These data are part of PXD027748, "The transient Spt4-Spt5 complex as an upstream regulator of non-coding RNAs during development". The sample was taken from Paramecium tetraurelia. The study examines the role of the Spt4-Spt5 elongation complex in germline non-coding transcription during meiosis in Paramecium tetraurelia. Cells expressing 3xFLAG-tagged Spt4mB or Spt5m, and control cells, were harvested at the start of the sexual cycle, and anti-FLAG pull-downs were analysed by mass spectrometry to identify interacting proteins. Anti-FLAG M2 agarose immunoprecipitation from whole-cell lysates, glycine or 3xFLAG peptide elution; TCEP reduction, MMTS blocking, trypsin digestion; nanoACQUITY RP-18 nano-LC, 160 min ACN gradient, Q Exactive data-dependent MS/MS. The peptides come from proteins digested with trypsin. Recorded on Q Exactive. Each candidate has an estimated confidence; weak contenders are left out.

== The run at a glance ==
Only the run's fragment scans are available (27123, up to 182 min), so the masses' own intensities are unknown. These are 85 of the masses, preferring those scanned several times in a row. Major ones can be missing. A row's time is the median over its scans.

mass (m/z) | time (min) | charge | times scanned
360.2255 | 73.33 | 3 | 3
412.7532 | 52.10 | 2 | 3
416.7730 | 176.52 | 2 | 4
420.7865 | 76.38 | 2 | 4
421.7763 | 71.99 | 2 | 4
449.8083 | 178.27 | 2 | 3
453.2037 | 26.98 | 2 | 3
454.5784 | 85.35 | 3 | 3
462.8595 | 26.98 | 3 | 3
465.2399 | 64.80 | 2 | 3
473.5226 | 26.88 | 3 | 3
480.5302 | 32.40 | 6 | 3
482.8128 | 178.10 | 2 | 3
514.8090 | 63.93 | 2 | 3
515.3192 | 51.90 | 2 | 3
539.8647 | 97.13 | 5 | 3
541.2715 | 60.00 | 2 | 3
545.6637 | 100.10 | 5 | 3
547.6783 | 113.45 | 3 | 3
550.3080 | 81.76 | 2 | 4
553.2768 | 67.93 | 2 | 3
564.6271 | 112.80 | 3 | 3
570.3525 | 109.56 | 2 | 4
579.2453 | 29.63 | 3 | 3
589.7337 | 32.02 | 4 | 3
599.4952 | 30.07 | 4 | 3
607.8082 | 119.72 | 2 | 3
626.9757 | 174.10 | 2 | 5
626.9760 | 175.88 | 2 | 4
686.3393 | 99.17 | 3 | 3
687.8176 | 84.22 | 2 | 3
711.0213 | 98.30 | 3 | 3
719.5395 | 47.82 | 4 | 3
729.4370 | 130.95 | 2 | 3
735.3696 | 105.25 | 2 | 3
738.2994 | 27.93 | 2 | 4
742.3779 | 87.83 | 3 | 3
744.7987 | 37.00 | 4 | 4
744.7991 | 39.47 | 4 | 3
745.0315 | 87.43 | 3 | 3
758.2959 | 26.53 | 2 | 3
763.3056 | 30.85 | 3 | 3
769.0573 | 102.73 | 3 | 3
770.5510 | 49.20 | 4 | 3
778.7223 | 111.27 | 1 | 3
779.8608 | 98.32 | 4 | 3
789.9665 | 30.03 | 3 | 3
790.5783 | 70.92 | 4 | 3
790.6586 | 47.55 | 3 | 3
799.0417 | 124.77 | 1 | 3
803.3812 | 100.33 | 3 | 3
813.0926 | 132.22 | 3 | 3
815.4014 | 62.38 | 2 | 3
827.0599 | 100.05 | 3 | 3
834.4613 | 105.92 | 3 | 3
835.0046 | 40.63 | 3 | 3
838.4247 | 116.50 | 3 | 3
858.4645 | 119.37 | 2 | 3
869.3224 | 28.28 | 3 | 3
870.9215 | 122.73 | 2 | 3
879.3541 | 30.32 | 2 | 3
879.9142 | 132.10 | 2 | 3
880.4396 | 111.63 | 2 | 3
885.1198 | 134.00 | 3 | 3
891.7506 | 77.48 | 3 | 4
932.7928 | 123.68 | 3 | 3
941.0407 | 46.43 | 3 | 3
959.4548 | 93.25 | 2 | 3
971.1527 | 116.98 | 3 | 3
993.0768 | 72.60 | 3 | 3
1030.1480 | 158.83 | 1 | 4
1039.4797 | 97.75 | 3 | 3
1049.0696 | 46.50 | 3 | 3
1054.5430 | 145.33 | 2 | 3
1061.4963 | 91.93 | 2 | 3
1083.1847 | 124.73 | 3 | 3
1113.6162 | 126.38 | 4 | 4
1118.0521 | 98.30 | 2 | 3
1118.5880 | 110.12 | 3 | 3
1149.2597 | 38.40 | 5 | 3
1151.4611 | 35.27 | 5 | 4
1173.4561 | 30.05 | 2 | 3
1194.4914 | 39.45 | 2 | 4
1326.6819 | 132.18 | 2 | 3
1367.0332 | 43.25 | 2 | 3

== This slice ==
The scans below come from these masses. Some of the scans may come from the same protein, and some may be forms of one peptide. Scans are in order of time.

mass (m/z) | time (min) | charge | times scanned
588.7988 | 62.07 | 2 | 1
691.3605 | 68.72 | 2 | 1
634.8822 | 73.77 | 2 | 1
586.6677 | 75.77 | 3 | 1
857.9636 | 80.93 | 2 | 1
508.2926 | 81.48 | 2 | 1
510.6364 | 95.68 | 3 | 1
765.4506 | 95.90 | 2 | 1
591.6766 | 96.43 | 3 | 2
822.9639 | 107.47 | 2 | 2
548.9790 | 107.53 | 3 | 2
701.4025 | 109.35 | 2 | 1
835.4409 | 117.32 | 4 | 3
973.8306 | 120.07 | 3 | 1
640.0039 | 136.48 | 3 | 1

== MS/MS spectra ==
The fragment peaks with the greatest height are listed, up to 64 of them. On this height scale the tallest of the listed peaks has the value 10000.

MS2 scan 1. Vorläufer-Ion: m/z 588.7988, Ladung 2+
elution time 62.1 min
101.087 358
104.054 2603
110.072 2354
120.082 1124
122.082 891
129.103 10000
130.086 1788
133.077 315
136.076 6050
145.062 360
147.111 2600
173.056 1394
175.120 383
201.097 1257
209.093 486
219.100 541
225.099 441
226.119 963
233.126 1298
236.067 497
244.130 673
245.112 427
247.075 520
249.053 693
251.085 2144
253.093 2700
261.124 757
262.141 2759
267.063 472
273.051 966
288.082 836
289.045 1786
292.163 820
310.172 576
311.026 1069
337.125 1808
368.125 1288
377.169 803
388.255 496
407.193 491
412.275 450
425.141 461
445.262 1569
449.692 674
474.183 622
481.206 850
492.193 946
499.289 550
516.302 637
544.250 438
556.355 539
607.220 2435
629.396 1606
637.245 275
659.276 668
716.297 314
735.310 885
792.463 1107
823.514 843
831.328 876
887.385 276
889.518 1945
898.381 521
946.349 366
Proposed sequence: DGDPYIQGALK - secure, 99%
Source protein: NADH dehydrogenase [ubiquinone] flavoprotein 1, mitochondrial (GSPATT00021369001, A0DXG9)
Interpreted peaks: [(147.111, "y1"), (388.255, "y4"), (629.396, "y6"), (792.463, "y7"), (889.518, "y8"), (445.262, "y8^2"), (173.056, "b2"), (288.082, "b3"), (129.103, "y1-H2O"), (130.086, "y1-NH3"), (499.289, "y5-NH3"), (145.062, "a2"), (136.076, "immonium Y")]

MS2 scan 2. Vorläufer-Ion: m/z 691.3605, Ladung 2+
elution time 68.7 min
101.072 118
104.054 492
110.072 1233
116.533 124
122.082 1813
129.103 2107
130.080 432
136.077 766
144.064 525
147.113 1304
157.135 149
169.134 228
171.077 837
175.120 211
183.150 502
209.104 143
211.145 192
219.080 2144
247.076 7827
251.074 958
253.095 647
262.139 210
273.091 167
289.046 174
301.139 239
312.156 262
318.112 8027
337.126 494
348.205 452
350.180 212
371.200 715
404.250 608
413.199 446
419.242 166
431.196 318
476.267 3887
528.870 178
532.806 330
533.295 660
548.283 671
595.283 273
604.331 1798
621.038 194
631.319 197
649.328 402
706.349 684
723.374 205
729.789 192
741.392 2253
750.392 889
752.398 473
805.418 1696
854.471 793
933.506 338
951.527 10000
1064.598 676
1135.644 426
Proposed sequence: DMALPLHAETGVK - secure, 99%
Source protein: Plectin/eS10 N-terminal domain-containing protein (GSPATT00009586001, A0CR54)
Interpreted peaks: [(147.113, "y1"), (404.250, "y4"), (533.295, "y5"), (604.331, "y6"), (741.392, "y7"), (371.200, "y7^2"), (854.471, "y8"), (951.527, "y9"), (476.267, "y9^2"), (1064.598, "y10"), (532.806, "y10^2"), (1135.644, "y11"), (247.076, "b2"), (318.112, "b3"), (431.196, "b4"), (129.103, "y1-H2O"), (723.374, "y7-H2O"), (933.506, "y9-H2O"), (219.080, "a2"), (183.150, "internal-LP-CO"), (209.104, "internal-HA"), (211.145, "internal-LP"), (348.205, "internal-PLH"), (419.242, "internal-PLHA"), (548.283, "internal-PLHAE"), (649.328, "internal-PLHAET"), (104.054, "immonium M"), (110.072, "immonium H")]

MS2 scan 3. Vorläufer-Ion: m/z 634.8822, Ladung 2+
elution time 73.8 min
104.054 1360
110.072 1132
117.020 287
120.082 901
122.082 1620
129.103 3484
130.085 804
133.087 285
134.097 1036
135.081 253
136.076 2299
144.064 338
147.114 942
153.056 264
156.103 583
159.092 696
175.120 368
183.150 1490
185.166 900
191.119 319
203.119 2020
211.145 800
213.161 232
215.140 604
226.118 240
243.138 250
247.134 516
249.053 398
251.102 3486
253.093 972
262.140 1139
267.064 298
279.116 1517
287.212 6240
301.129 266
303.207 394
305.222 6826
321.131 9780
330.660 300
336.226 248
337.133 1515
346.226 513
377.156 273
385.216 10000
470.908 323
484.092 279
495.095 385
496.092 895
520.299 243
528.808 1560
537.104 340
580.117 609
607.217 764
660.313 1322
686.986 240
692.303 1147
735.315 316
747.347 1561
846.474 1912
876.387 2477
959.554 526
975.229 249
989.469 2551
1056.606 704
Proposed sequence: VLPLSNSVIQAK - favoured, 65%
Source protein: Uncharacterized protein (GSPATT00028957001, A0BHA5), if the peptide is right
Interpreted peaks: [(147.114, "y1"), (846.474, "y8"), (959.554, "y9"), (1056.606, "y10"), (528.808, "y10^2"), (213.161, "b2"), (129.103, "y1-H2O"), (130.085, "y1-NH3"), (520.299, "y10-NH3^2"), (185.166, "a2")]

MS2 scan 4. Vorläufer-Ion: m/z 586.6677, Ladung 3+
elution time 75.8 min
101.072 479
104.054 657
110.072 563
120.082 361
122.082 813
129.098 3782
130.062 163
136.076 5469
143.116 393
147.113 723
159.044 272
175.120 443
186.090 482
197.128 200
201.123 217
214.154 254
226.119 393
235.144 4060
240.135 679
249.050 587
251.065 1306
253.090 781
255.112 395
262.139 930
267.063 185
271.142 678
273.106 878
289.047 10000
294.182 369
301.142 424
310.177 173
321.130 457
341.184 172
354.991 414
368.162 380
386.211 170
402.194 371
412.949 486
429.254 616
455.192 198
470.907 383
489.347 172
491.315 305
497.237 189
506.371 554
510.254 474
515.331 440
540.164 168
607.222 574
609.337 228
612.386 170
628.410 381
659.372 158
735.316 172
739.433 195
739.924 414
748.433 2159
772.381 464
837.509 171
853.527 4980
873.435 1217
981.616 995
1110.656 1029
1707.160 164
Proposed sequence: YVGNTLEKPQILLNR - secure, 99%
Source protein: Uncharacterized protein (GSPATT00028957001, A0BHA5)
Interpreted peaks: [(175.120, "y1"), (515.331, "y4"), (628.410, "y5"), (853.527, "y7"), (981.616, "y8"), (491.315, "y8^2"), (1110.656, "y9"), (612.386, "y10^2"), (748.433, "y13^2"), (739.924, "y13-NH3^2"), (235.144, "a2"), (271.142, "internal-VGN"), (101.072, "immonium Q"), (136.076, "immonium Y")]

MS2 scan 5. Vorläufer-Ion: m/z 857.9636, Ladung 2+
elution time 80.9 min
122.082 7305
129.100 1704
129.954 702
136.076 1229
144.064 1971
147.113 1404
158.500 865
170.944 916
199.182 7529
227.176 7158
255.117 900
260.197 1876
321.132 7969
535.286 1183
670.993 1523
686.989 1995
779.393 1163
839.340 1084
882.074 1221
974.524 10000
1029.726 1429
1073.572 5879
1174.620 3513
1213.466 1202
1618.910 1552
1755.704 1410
Proposed sequence: LLADQTVTQDEQILK - probable, 90%
Source protein: Uncharacterized protein (GSPATT00028957001, A0BHA5)
Interpreted peaks: [(147.113, "y1"), (260.197, "y2"), (974.524, "y8"), (1073.572, "y9"), (1174.620, "y10"), (227.176, "b2"), (199.182, "a2")]

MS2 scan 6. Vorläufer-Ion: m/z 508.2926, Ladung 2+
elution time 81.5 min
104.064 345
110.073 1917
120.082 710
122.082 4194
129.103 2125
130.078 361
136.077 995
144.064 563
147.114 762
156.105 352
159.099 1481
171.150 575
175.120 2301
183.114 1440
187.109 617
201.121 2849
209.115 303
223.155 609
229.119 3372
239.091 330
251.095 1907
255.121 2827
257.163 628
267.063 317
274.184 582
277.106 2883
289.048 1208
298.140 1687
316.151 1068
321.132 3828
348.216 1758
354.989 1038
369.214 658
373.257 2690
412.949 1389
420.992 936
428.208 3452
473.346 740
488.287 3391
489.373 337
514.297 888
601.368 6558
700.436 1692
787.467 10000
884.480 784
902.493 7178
Proposed sequence: DISIVVAGNK - uncertain, 55%
Source protein: Ras-related protein Rab-21 (rab_C61, Q3SDR0), if the peptide is right
Interpreted peaks: [(147.114, "y1"), (488.287, "y5"), (700.436, "y7"), (787.467, "y8"), (229.119, "b2"), (316.151, "b3"), (129.103, "y1-H2O"), (298.140, "b3-H2O"), (201.121, "a2")]

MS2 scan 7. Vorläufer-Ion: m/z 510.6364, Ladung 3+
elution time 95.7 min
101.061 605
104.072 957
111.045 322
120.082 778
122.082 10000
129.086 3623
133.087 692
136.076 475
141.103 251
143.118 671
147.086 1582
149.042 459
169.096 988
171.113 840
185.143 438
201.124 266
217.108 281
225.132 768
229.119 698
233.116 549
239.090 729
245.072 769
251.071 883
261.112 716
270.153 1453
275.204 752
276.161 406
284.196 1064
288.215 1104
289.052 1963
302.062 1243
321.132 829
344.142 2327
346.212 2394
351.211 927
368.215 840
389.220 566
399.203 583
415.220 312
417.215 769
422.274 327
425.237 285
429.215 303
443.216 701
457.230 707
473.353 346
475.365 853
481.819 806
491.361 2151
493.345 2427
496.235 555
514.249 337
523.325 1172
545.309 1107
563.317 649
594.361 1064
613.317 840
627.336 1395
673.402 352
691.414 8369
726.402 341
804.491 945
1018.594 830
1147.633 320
Proposed sequence: LGIVEDVIPATFKK - secure, 99%
Source protein: Plectin/eS10 N-terminal domain-containing protein (GSPATT00009586001, A0CR54)
Interpreted peaks: [(275.204, "y2"), (422.274, "y3"), (523.325, "y4"), (594.361, "y5"), (691.414, "y6"), (346.212, "y6^2"), (804.491, "y7"), (1018.594, "y9"), (1147.633, "y10"), (171.113, "b2"), (284.196, "b3"), (627.336, "b6"), (726.402, "b7"), (673.402, "y6-H2O"), (143.118, "a2"), (344.142, "internal-VED"), (417.215, "internal-PATF"), (425.237, "internal-DVIP"), (443.216, "internal-VEDV"), (457.230, "internal-IVED"), (545.309, "internal-PATFK"), (120.082, "immonium F")]

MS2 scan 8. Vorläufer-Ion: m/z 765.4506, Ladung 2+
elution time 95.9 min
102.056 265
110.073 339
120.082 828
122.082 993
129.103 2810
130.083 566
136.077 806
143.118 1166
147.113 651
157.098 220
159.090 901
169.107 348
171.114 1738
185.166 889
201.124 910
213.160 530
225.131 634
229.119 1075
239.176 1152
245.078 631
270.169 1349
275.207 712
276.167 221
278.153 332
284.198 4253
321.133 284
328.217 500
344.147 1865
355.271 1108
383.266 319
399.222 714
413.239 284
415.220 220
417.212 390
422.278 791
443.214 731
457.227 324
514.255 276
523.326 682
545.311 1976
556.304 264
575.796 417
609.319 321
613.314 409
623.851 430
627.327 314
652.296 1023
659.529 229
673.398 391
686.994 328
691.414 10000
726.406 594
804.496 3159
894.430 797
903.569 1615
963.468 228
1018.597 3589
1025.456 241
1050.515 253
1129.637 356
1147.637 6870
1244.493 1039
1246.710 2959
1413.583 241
Same neutral mass as scan 7, at another charge and at about the same time. The peaks in common include scan 7's b7, y2, y3, y4, y6, y7, y9 and y10.
Proposed sequence: LGIVEDVIPATFKK - secure, 99%
Source protein: Plectin/eS10 N-terminal domain-containing protein (GSPATT00009586001, A0CR54)
Interpreted peaks: [(147.113, "y1"), (275.207, "y2"), (422.278, "y3"), (523.326, "y4"), (691.414, "y6"), (804.496, "y7"), (903.569, "y8"), (1018.597, "y9"), (1147.637, "y10"), (1246.710, "y11"), (623.851, "y11^2"), (171.114, "b2"), (284.198, "b3"), (383.266, "b4"), (726.406, "b7"), (129.103, "y1-H2O"), (673.398, "y6-H2O"), (1129.637, "y10-H2O"), (609.319, "b6-H2O"), (143.118, "a2"), (355.271, "a4"), (185.166, "internal-IV-CO"), (201.124, "internal-VE-CO"), (213.160, "internal-IV"), (229.119, "internal-VE"), (245.078, "internal-ED"), (344.147, "internal-VED"), (399.222, "internal-GIVE"), (417.212, "internal-PATF"), (443.214, "internal-VEDV"), (545.311, "internal-PATFK"), (102.056, "immonium E"), (120.082, "immonium F")]

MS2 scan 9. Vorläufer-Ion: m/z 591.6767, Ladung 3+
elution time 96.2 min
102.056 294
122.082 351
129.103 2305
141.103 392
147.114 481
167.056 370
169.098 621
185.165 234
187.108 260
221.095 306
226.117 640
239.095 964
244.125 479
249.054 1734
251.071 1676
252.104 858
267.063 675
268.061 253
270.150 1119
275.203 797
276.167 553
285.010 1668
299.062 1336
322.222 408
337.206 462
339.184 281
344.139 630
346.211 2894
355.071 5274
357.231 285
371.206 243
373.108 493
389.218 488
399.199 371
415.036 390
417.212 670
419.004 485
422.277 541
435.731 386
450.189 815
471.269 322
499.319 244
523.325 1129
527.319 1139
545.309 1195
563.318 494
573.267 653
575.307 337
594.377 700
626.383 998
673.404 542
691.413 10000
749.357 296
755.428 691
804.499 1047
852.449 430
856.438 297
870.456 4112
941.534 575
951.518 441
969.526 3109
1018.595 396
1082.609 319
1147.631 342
Compared with scan 7, the neutral mass is about 243.12 Da heavier. Shared peaks include scan 7's y3, y4, y6, y6^2, y7, y9 and y10. Shifted by that mass: scan 7's b3 to 527.319 (b5 here), b6 to 870.456 (b8 here), b7 to 969.526 (b9 here).
Proposed sequence: DKLGIVEDVIPATFKK - secure, 99%
Source protein: Plectin/eS10 N-terminal domain-containing protein (GSPATT00009586001, A0CR54)
Interpreted peaks: [(147.114, "y1"), (422.277, "y3"), (523.325, "y4"), (691.413, "y6"), (346.211, "y6^2"), (804.499, "y7"), (1018.595, "y9"), (1147.631, "y10"), (527.319, "b5"), (626.383, "b6"), (755.428, "b7"), (870.456, "b8"), (435.731, "b8^2"), (969.526, "b9"), (1082.609, "b10"), (129.103, "y1-H2O"), (673.404, "y6-H2O"), (337.206, "y6-H2O^2"), (226.117, "b2-H2O"), (852.449, "b8-H2O"), (951.518, "b9-H2O"), (941.534, "a9"), (141.103, "internal-PA-CO"), (169.098, "internal-PA"), (417.212, "internal-PATF"), (545.309, "internal-PATFK"), (102.056, "immonium E")]

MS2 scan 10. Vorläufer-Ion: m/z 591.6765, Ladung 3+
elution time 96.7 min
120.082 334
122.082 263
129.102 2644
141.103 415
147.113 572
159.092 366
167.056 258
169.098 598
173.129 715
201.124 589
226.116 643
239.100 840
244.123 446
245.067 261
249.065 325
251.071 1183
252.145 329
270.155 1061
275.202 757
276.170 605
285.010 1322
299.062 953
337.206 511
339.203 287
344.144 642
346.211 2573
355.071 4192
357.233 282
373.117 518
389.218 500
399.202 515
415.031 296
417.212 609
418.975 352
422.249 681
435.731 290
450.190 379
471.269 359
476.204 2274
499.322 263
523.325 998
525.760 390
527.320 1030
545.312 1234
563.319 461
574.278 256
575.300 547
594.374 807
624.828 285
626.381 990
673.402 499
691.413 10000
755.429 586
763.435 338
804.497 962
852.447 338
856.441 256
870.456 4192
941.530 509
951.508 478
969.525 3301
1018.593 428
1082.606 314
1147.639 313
Same precursor as scan 9. Shared peaks include scan 9's b10, y1, y4, y6, y6^2, y7, y9 and y10.
Proposed sequence: DKLGIVEDVIPATFKK - secure, 99%
Source protein: Plectin/eS10 N-terminal domain-containing protein (GSPATT00009586001, A0CR54)
Interpreted peaks: [(147.113, "y1"), (523.325, "y4"), (691.413, "y6"), (346.211, "y6^2"), (804.497, "y7"), (1018.593, "y9"), (1147.639, "y10"), (527.320, "b5"), (626.381, "b6"), (755.429, "b7"), (870.456, "b8"), (435.731, "b8^2"), (969.525, "b9"), (1082.606, "b10"), (129.102, "y1-H2O"), (673.402, "y6-H2O"), (337.206, "y6-H2O^2"), (226.116, "b2-H2O"), (339.203, "b3-H2O"), (852.447, "b8-H2O"), (951.508, "b9-H2O"), (499.322, "a5"), (941.530, "a9"), (141.103, "internal-PA-CO"), (169.098, "internal-PA"), (276.170, "internal-FK"), (344.144, "internal-VED"), (417.212, "internal-PATF"), (545.312, "internal-PATFK"), (120.082, "immonium F")]

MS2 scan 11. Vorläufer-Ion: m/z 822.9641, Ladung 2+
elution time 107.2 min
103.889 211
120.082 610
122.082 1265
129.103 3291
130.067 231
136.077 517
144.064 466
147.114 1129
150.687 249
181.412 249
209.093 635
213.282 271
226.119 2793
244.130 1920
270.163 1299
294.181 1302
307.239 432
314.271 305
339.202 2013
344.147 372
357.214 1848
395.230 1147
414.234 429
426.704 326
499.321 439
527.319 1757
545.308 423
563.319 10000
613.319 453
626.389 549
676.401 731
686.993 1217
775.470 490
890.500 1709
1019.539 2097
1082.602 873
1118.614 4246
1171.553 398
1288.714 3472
Relative to scan 10, the neutral mass is about 128.09 Da lighter. The peaks in common include scan 10's b5, b6, b10 and y1. Moved by the same mass: scan 10's y4 to 395.230 (y3 here), y6 to 563.319 (y5 here), y7 to 676.401 (y6 here), y9 to 890.500 (y8 here), y10 to 1019.539 (y9 here).
Proposed sequence: DKLGIVEDVIPATFK - secure, 99%
Source protein: Plectin/eS10 N-terminal domain-containing protein (GSPATT00009586001, A0CR54)
Interpreted peaks: [(147.114, "y1"), (294.181, "y2"), (395.230, "y3"), (563.319, "y5"), (676.401, "y6"), (775.470, "y7"), (890.500, "y8"), (1019.539, "y9"), (1118.614, "y10"), (1288.714, "y12"), (244.130, "b2"), (357.214, "b3"), (414.234, "b4"), (527.319, "b5"), (626.389, "b6"), (1082.602, "b10"), (129.103, "y1-H2O"), (545.308, "y5-H2O"), (226.119, "b2-H2O"), (339.202, "b3-H2O"), (499.321, "a5"), (344.147, "internal-VED"), (120.082, "immonium F")]

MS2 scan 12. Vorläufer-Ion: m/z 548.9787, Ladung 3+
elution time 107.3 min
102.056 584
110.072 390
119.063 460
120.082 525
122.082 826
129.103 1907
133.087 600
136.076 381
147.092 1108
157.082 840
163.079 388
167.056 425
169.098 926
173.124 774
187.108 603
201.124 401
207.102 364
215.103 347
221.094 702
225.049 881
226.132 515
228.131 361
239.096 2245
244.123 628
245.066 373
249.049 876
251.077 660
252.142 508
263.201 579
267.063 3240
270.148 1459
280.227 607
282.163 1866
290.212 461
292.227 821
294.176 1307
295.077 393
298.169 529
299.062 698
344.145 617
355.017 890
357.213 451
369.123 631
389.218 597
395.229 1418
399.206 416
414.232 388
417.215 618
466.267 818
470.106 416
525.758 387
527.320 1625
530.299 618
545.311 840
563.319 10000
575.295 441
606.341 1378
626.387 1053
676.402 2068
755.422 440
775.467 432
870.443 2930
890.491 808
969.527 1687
Same neutral mass as scan 11, at another charge and at about the same time. Recurring here: that scan's b5, b6, y2, y3, y5, y6, y7 and y8.
Proposed sequence: DKLGIVEDVIPATFK - secure, 99%
Source protein: Plectin/eS10 N-terminal domain-containing protein (GSPATT00009586001, A0CR54)
Interpreted peaks: [(294.176, "y2"), (395.229, "y3"), (466.267, "y4"), (563.319, "y5"), (282.163, "y5^2"), (676.402, "y6"), (775.467, "y7"), (890.491, "y8"), (357.213, "b3"), (414.232, "b4"), (527.320, "b5"), (626.387, "b6"), (755.422, "b7"), (870.443, "b8"), (969.527, "b9"), (129.103, "y1-H2O"), (545.311, "y5-H2O"), (169.098, "internal-PA"), (187.108, "internal-DV-CO"), (215.103, "internal-DV"), (344.145, "internal-VED"), (417.215, "internal-PATF"), (102.056, "immonium E"), (120.082, "immonium F")]

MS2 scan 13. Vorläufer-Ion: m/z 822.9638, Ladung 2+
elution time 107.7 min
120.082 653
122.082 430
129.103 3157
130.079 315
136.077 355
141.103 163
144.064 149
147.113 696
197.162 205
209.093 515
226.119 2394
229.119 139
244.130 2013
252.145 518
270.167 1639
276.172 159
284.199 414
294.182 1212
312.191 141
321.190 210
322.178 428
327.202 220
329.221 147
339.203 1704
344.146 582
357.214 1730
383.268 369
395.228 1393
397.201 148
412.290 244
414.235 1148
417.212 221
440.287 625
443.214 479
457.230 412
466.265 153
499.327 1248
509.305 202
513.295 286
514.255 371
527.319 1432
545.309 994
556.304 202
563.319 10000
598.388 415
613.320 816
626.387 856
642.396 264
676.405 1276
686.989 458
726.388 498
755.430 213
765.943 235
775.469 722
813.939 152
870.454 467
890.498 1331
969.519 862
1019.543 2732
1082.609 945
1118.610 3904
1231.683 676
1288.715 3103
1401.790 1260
Same precursor as scan 11. Shared peaks include scan 11's y3, y5, y6, y7, y8, y9, y10 and y12.
Proposed sequence: DKLGIVEDVIPATFK - secure, 99%
Source protein: Plectin/eS10 N-terminal domain-containing protein (GSPATT00009586001, A0CR54)
Interpreted peaks: [(147.113, "y1"), (294.182, "y2"), (395.228, "y3"), (466.265, "y4"), (563.319, "y5"), (676.405, "y6"), (775.469, "y7"), (890.498, "y8"), (1019.543, "y9"), (1118.610, "y10"), (1231.683, "y11"), (1288.715, "y12"), (1401.790, "y13"), (244.130, "b2"), (357.214, "b3"), (414.235, "b4"), (527.319, "b5"), (626.387, "b6"), (755.430, "b7"), (870.454, "b8"), (969.519, "b9"), (1082.609, "b10"), (129.103, "y1-H2O"), (276.172, "y2-H2O"), (545.309, "y5-H2O"), (226.119, "b2-H2O"), (339.203, "b3-H2O"), (509.305, "b5-H2O"), (329.221, "a3"), (499.327, "a5"), (598.388, "a6"), (229.119, "internal-VE"), (284.199, "internal-LGI"), (344.146, "internal-VED"), (383.268, "internal-LGIV"), (412.290, "internal-KLGI"), (417.212, "internal-PATF"), (443.214, "internal-VEDV"), (457.230, "internal-IVED"), (120.082, "immonium F")]

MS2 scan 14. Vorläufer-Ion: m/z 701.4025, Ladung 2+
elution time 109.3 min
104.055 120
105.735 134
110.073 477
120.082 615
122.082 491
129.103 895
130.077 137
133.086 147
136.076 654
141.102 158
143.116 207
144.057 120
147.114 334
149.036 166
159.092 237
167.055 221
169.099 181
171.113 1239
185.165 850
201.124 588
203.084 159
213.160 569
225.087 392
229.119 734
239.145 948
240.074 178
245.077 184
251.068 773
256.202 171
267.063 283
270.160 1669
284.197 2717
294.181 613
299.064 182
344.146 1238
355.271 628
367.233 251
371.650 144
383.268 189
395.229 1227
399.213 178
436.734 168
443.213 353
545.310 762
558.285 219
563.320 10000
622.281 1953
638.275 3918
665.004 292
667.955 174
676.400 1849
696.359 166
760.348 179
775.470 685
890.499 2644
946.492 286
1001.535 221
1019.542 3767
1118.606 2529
Relative to scan 8, this peptide measures about 128.10 Da lighter. The peaks in common include that scan's b2, b3, b4 and y1. Shifted by that mass: that scan's y3 to 294.181 (y2 here), y4 to 395.229 (y3 here), y6 to 563.320 (y5 here), y7 to 676.400 (y6 here), y8 to 775.470 (y7 here).
Proposed sequence: LGIVEDVIPATFK - secure, 99%
Source protein: Plectin/eS10 N-terminal domain-containing protein (GSPATT00009586001, A0CR54)
Interpreted peaks: [(147.114, "y1"), (294.181, "y2"), (395.229, "y3"), (563.320, "y5"), (676.400, "y6"), (775.470, "y7"), (890.499, "y8"), (1019.542, "y9"), (1118.606, "y10"), (171.113, "b2"), (284.197, "b3"), (383.268, "b4"), (129.103, "y1-H2O"), (545.310, "y5-H2O"), (1001.535, "y9-H2O"), (143.116, "a2"), (256.202, "a3"), (355.271, "a4"), (141.102, "internal-PA-CO"), (169.099, "internal-PA"), (185.165, "internal-IV-CO"), (201.124, "internal-VE-CO"), (213.160, "internal-IV"), (229.119, "internal-VE"), (245.077, "internal-ED"), (344.146, "internal-VED"), (443.213, "internal-VEDV"), (120.082, "immonium F")]

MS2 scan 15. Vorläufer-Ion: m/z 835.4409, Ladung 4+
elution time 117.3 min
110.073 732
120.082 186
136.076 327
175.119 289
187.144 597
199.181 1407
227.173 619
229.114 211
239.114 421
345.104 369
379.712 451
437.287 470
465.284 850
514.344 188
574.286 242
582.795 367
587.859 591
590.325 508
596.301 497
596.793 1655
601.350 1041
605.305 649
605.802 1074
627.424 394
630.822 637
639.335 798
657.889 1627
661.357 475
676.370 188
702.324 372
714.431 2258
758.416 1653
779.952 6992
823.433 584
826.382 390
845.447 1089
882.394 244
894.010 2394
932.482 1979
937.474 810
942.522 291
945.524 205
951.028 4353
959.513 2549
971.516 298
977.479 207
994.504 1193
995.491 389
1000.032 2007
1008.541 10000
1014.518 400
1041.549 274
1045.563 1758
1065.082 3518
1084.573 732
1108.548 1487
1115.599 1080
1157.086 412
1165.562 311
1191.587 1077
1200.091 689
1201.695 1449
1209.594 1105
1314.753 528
Proposed sequence: no confident match

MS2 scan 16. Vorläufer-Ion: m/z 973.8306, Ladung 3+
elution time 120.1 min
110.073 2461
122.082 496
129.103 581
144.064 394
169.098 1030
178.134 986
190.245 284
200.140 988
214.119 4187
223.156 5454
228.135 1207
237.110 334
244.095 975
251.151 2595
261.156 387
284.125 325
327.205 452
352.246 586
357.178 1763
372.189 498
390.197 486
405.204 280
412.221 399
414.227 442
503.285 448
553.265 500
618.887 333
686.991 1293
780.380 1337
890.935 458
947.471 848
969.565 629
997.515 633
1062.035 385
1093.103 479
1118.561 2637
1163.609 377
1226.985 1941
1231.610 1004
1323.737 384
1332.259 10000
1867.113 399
Proposed sequence: VNLENINEVLSTDNNKDILNYIENK isolated at M+1 - probable, 90%
Source protein: Uncharacterized protein (GSPATT00028957001, A0BHA5)
Interpreted peaks: [(261.156, "y2"), (390.197, "y3"), (503.285, "y4"), (780.380, "y6"), (890.935, "y15^2"), (947.471, "y16^2"), (1118.561, "y19^2"), (214.119, "b2"), (327.205, "b3"), (129.103, "y1-H2O"), (372.189, "y3-H2O"), (553.265, "b5-NH3"), (357.178, "internal-NLE")]

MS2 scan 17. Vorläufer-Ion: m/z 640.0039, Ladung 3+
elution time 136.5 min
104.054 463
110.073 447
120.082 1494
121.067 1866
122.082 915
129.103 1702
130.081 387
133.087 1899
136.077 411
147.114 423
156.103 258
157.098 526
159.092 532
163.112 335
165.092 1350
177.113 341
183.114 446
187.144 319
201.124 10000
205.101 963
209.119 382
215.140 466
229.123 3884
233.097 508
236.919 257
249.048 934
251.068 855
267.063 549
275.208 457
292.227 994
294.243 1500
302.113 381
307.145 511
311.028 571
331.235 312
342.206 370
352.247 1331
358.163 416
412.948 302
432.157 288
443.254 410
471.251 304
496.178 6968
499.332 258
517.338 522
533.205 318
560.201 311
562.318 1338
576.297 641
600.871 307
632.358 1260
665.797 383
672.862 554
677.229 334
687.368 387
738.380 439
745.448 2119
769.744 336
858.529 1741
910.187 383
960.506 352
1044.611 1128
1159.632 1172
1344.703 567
Proposed sequence: DILTMGQDWIIDEIKK - secure, 99%
Source protein: NADH dehydrogenase [ubiquinone] flavoprotein 1, mitochondrial (GSPATT00021369001, A0DXG9)
Interpreted peaks: [(147.114, "y1"), (275.208, "y2"), (517.338, "y4"), (632.358, "y5"), (745.448, "y6"), (858.529, "y7"), (1044.611, "y8"), (1159.632, "y9"), (1344.703, "y11"), (672.862, "y11^2"), (738.380, "y12^2"), (342.206, "b3"), (443.254, "b4"), (129.103, "y1-H2O"), (499.332, "y4-H2O"), (201.124, "a2"), (358.163, "internal-IDE"), (432.157, "internal-MGQD"), (104.054, "immonium M"), (159.092, "immonium W")]

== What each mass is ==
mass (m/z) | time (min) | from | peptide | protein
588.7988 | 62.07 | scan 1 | DGDPYIQGALK | NADH dehydrogenase [ubiquinone] flavoprotein 1, mitochondrial (A0DXG9)
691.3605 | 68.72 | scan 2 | DMALPLHAETGVK | Plectin/eS10 N-terminal domain-containing protein (A0CR54)
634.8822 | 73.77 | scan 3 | VLPLSNSVIQAK (uncertain) | Uncharacterized protein (A0BHA5), if the peptide is right
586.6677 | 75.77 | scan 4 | YVGNTLEKPQILLNR | Uncharacterized protein (A0BHA5)
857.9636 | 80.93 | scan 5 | LLADQTVTQDEQILK | Uncharacterized protein (A0BHA5)
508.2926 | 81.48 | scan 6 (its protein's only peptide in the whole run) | DISIVVAGNK (uncertain) | Ras-related protein Rab-21 (Q3SDR0), if the peptide is right (rests on one peptide)
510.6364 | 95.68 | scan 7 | LGIVEDVIPATFKK | Plectin/eS10 N-terminal domain-containing protein (A0CR54)
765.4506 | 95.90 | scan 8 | LGIVEDVIPATFKK | Plectin/eS10 N-terminal domain-containing protein (A0CR54)
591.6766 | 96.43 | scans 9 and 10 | DKLGIVEDVIPATFKK | Plectin/eS10 N-terminal domain-containing protein (A0CR54)
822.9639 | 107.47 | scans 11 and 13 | DKLGIVEDVIPATFK | Plectin/eS10 N-terminal domain-containing protein (A0CR54)
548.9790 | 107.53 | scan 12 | DKLGIVEDVIPATFK | Plectin/eS10 N-terminal domain-containing protein (A0CR54)
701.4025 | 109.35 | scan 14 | LGIVEDVIPATFK | Plectin/eS10 N-terminal domain-containing protein (A0CR54)
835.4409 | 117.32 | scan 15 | not assigned | -
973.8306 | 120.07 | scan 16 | VNLENINEVLSTDNNKDILNYIENK isolated at M+1 | Uncharacterized protein (A0BHA5)
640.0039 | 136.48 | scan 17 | DILTMGQDWIIDEIKK | NADH dehydrogenase [ubiquinone] flavoprotein 1, mitochondrial (A0DXG9)

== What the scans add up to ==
- Scans 1 and 17: 2 peptides of NADH dehydrogenase [ubiquinone] flavoprotein 1, mitochondrial (GSPATT00021369001, A0DXG9). These scans cover residues 37-47 and 56-71 of its 463 residues.
- Scans 2, 7, 8, 9, 10, 11, 12, 13 and 14: 5 peptides of Plectin/eS10 N-terminal domain-containing protein (GSPATT00009586001, A0CR54). These scans cover residues 51-63 and 103-118 of its 159 residues.
- Scans 4, 5 and 16: 3 peptides of Uncharacterized protein (GSPATT00028957001, A0BHA5). These scans cover residues 1068-1097 and 1753-1777 of its 2262 residues. Scan 3 may belong here too.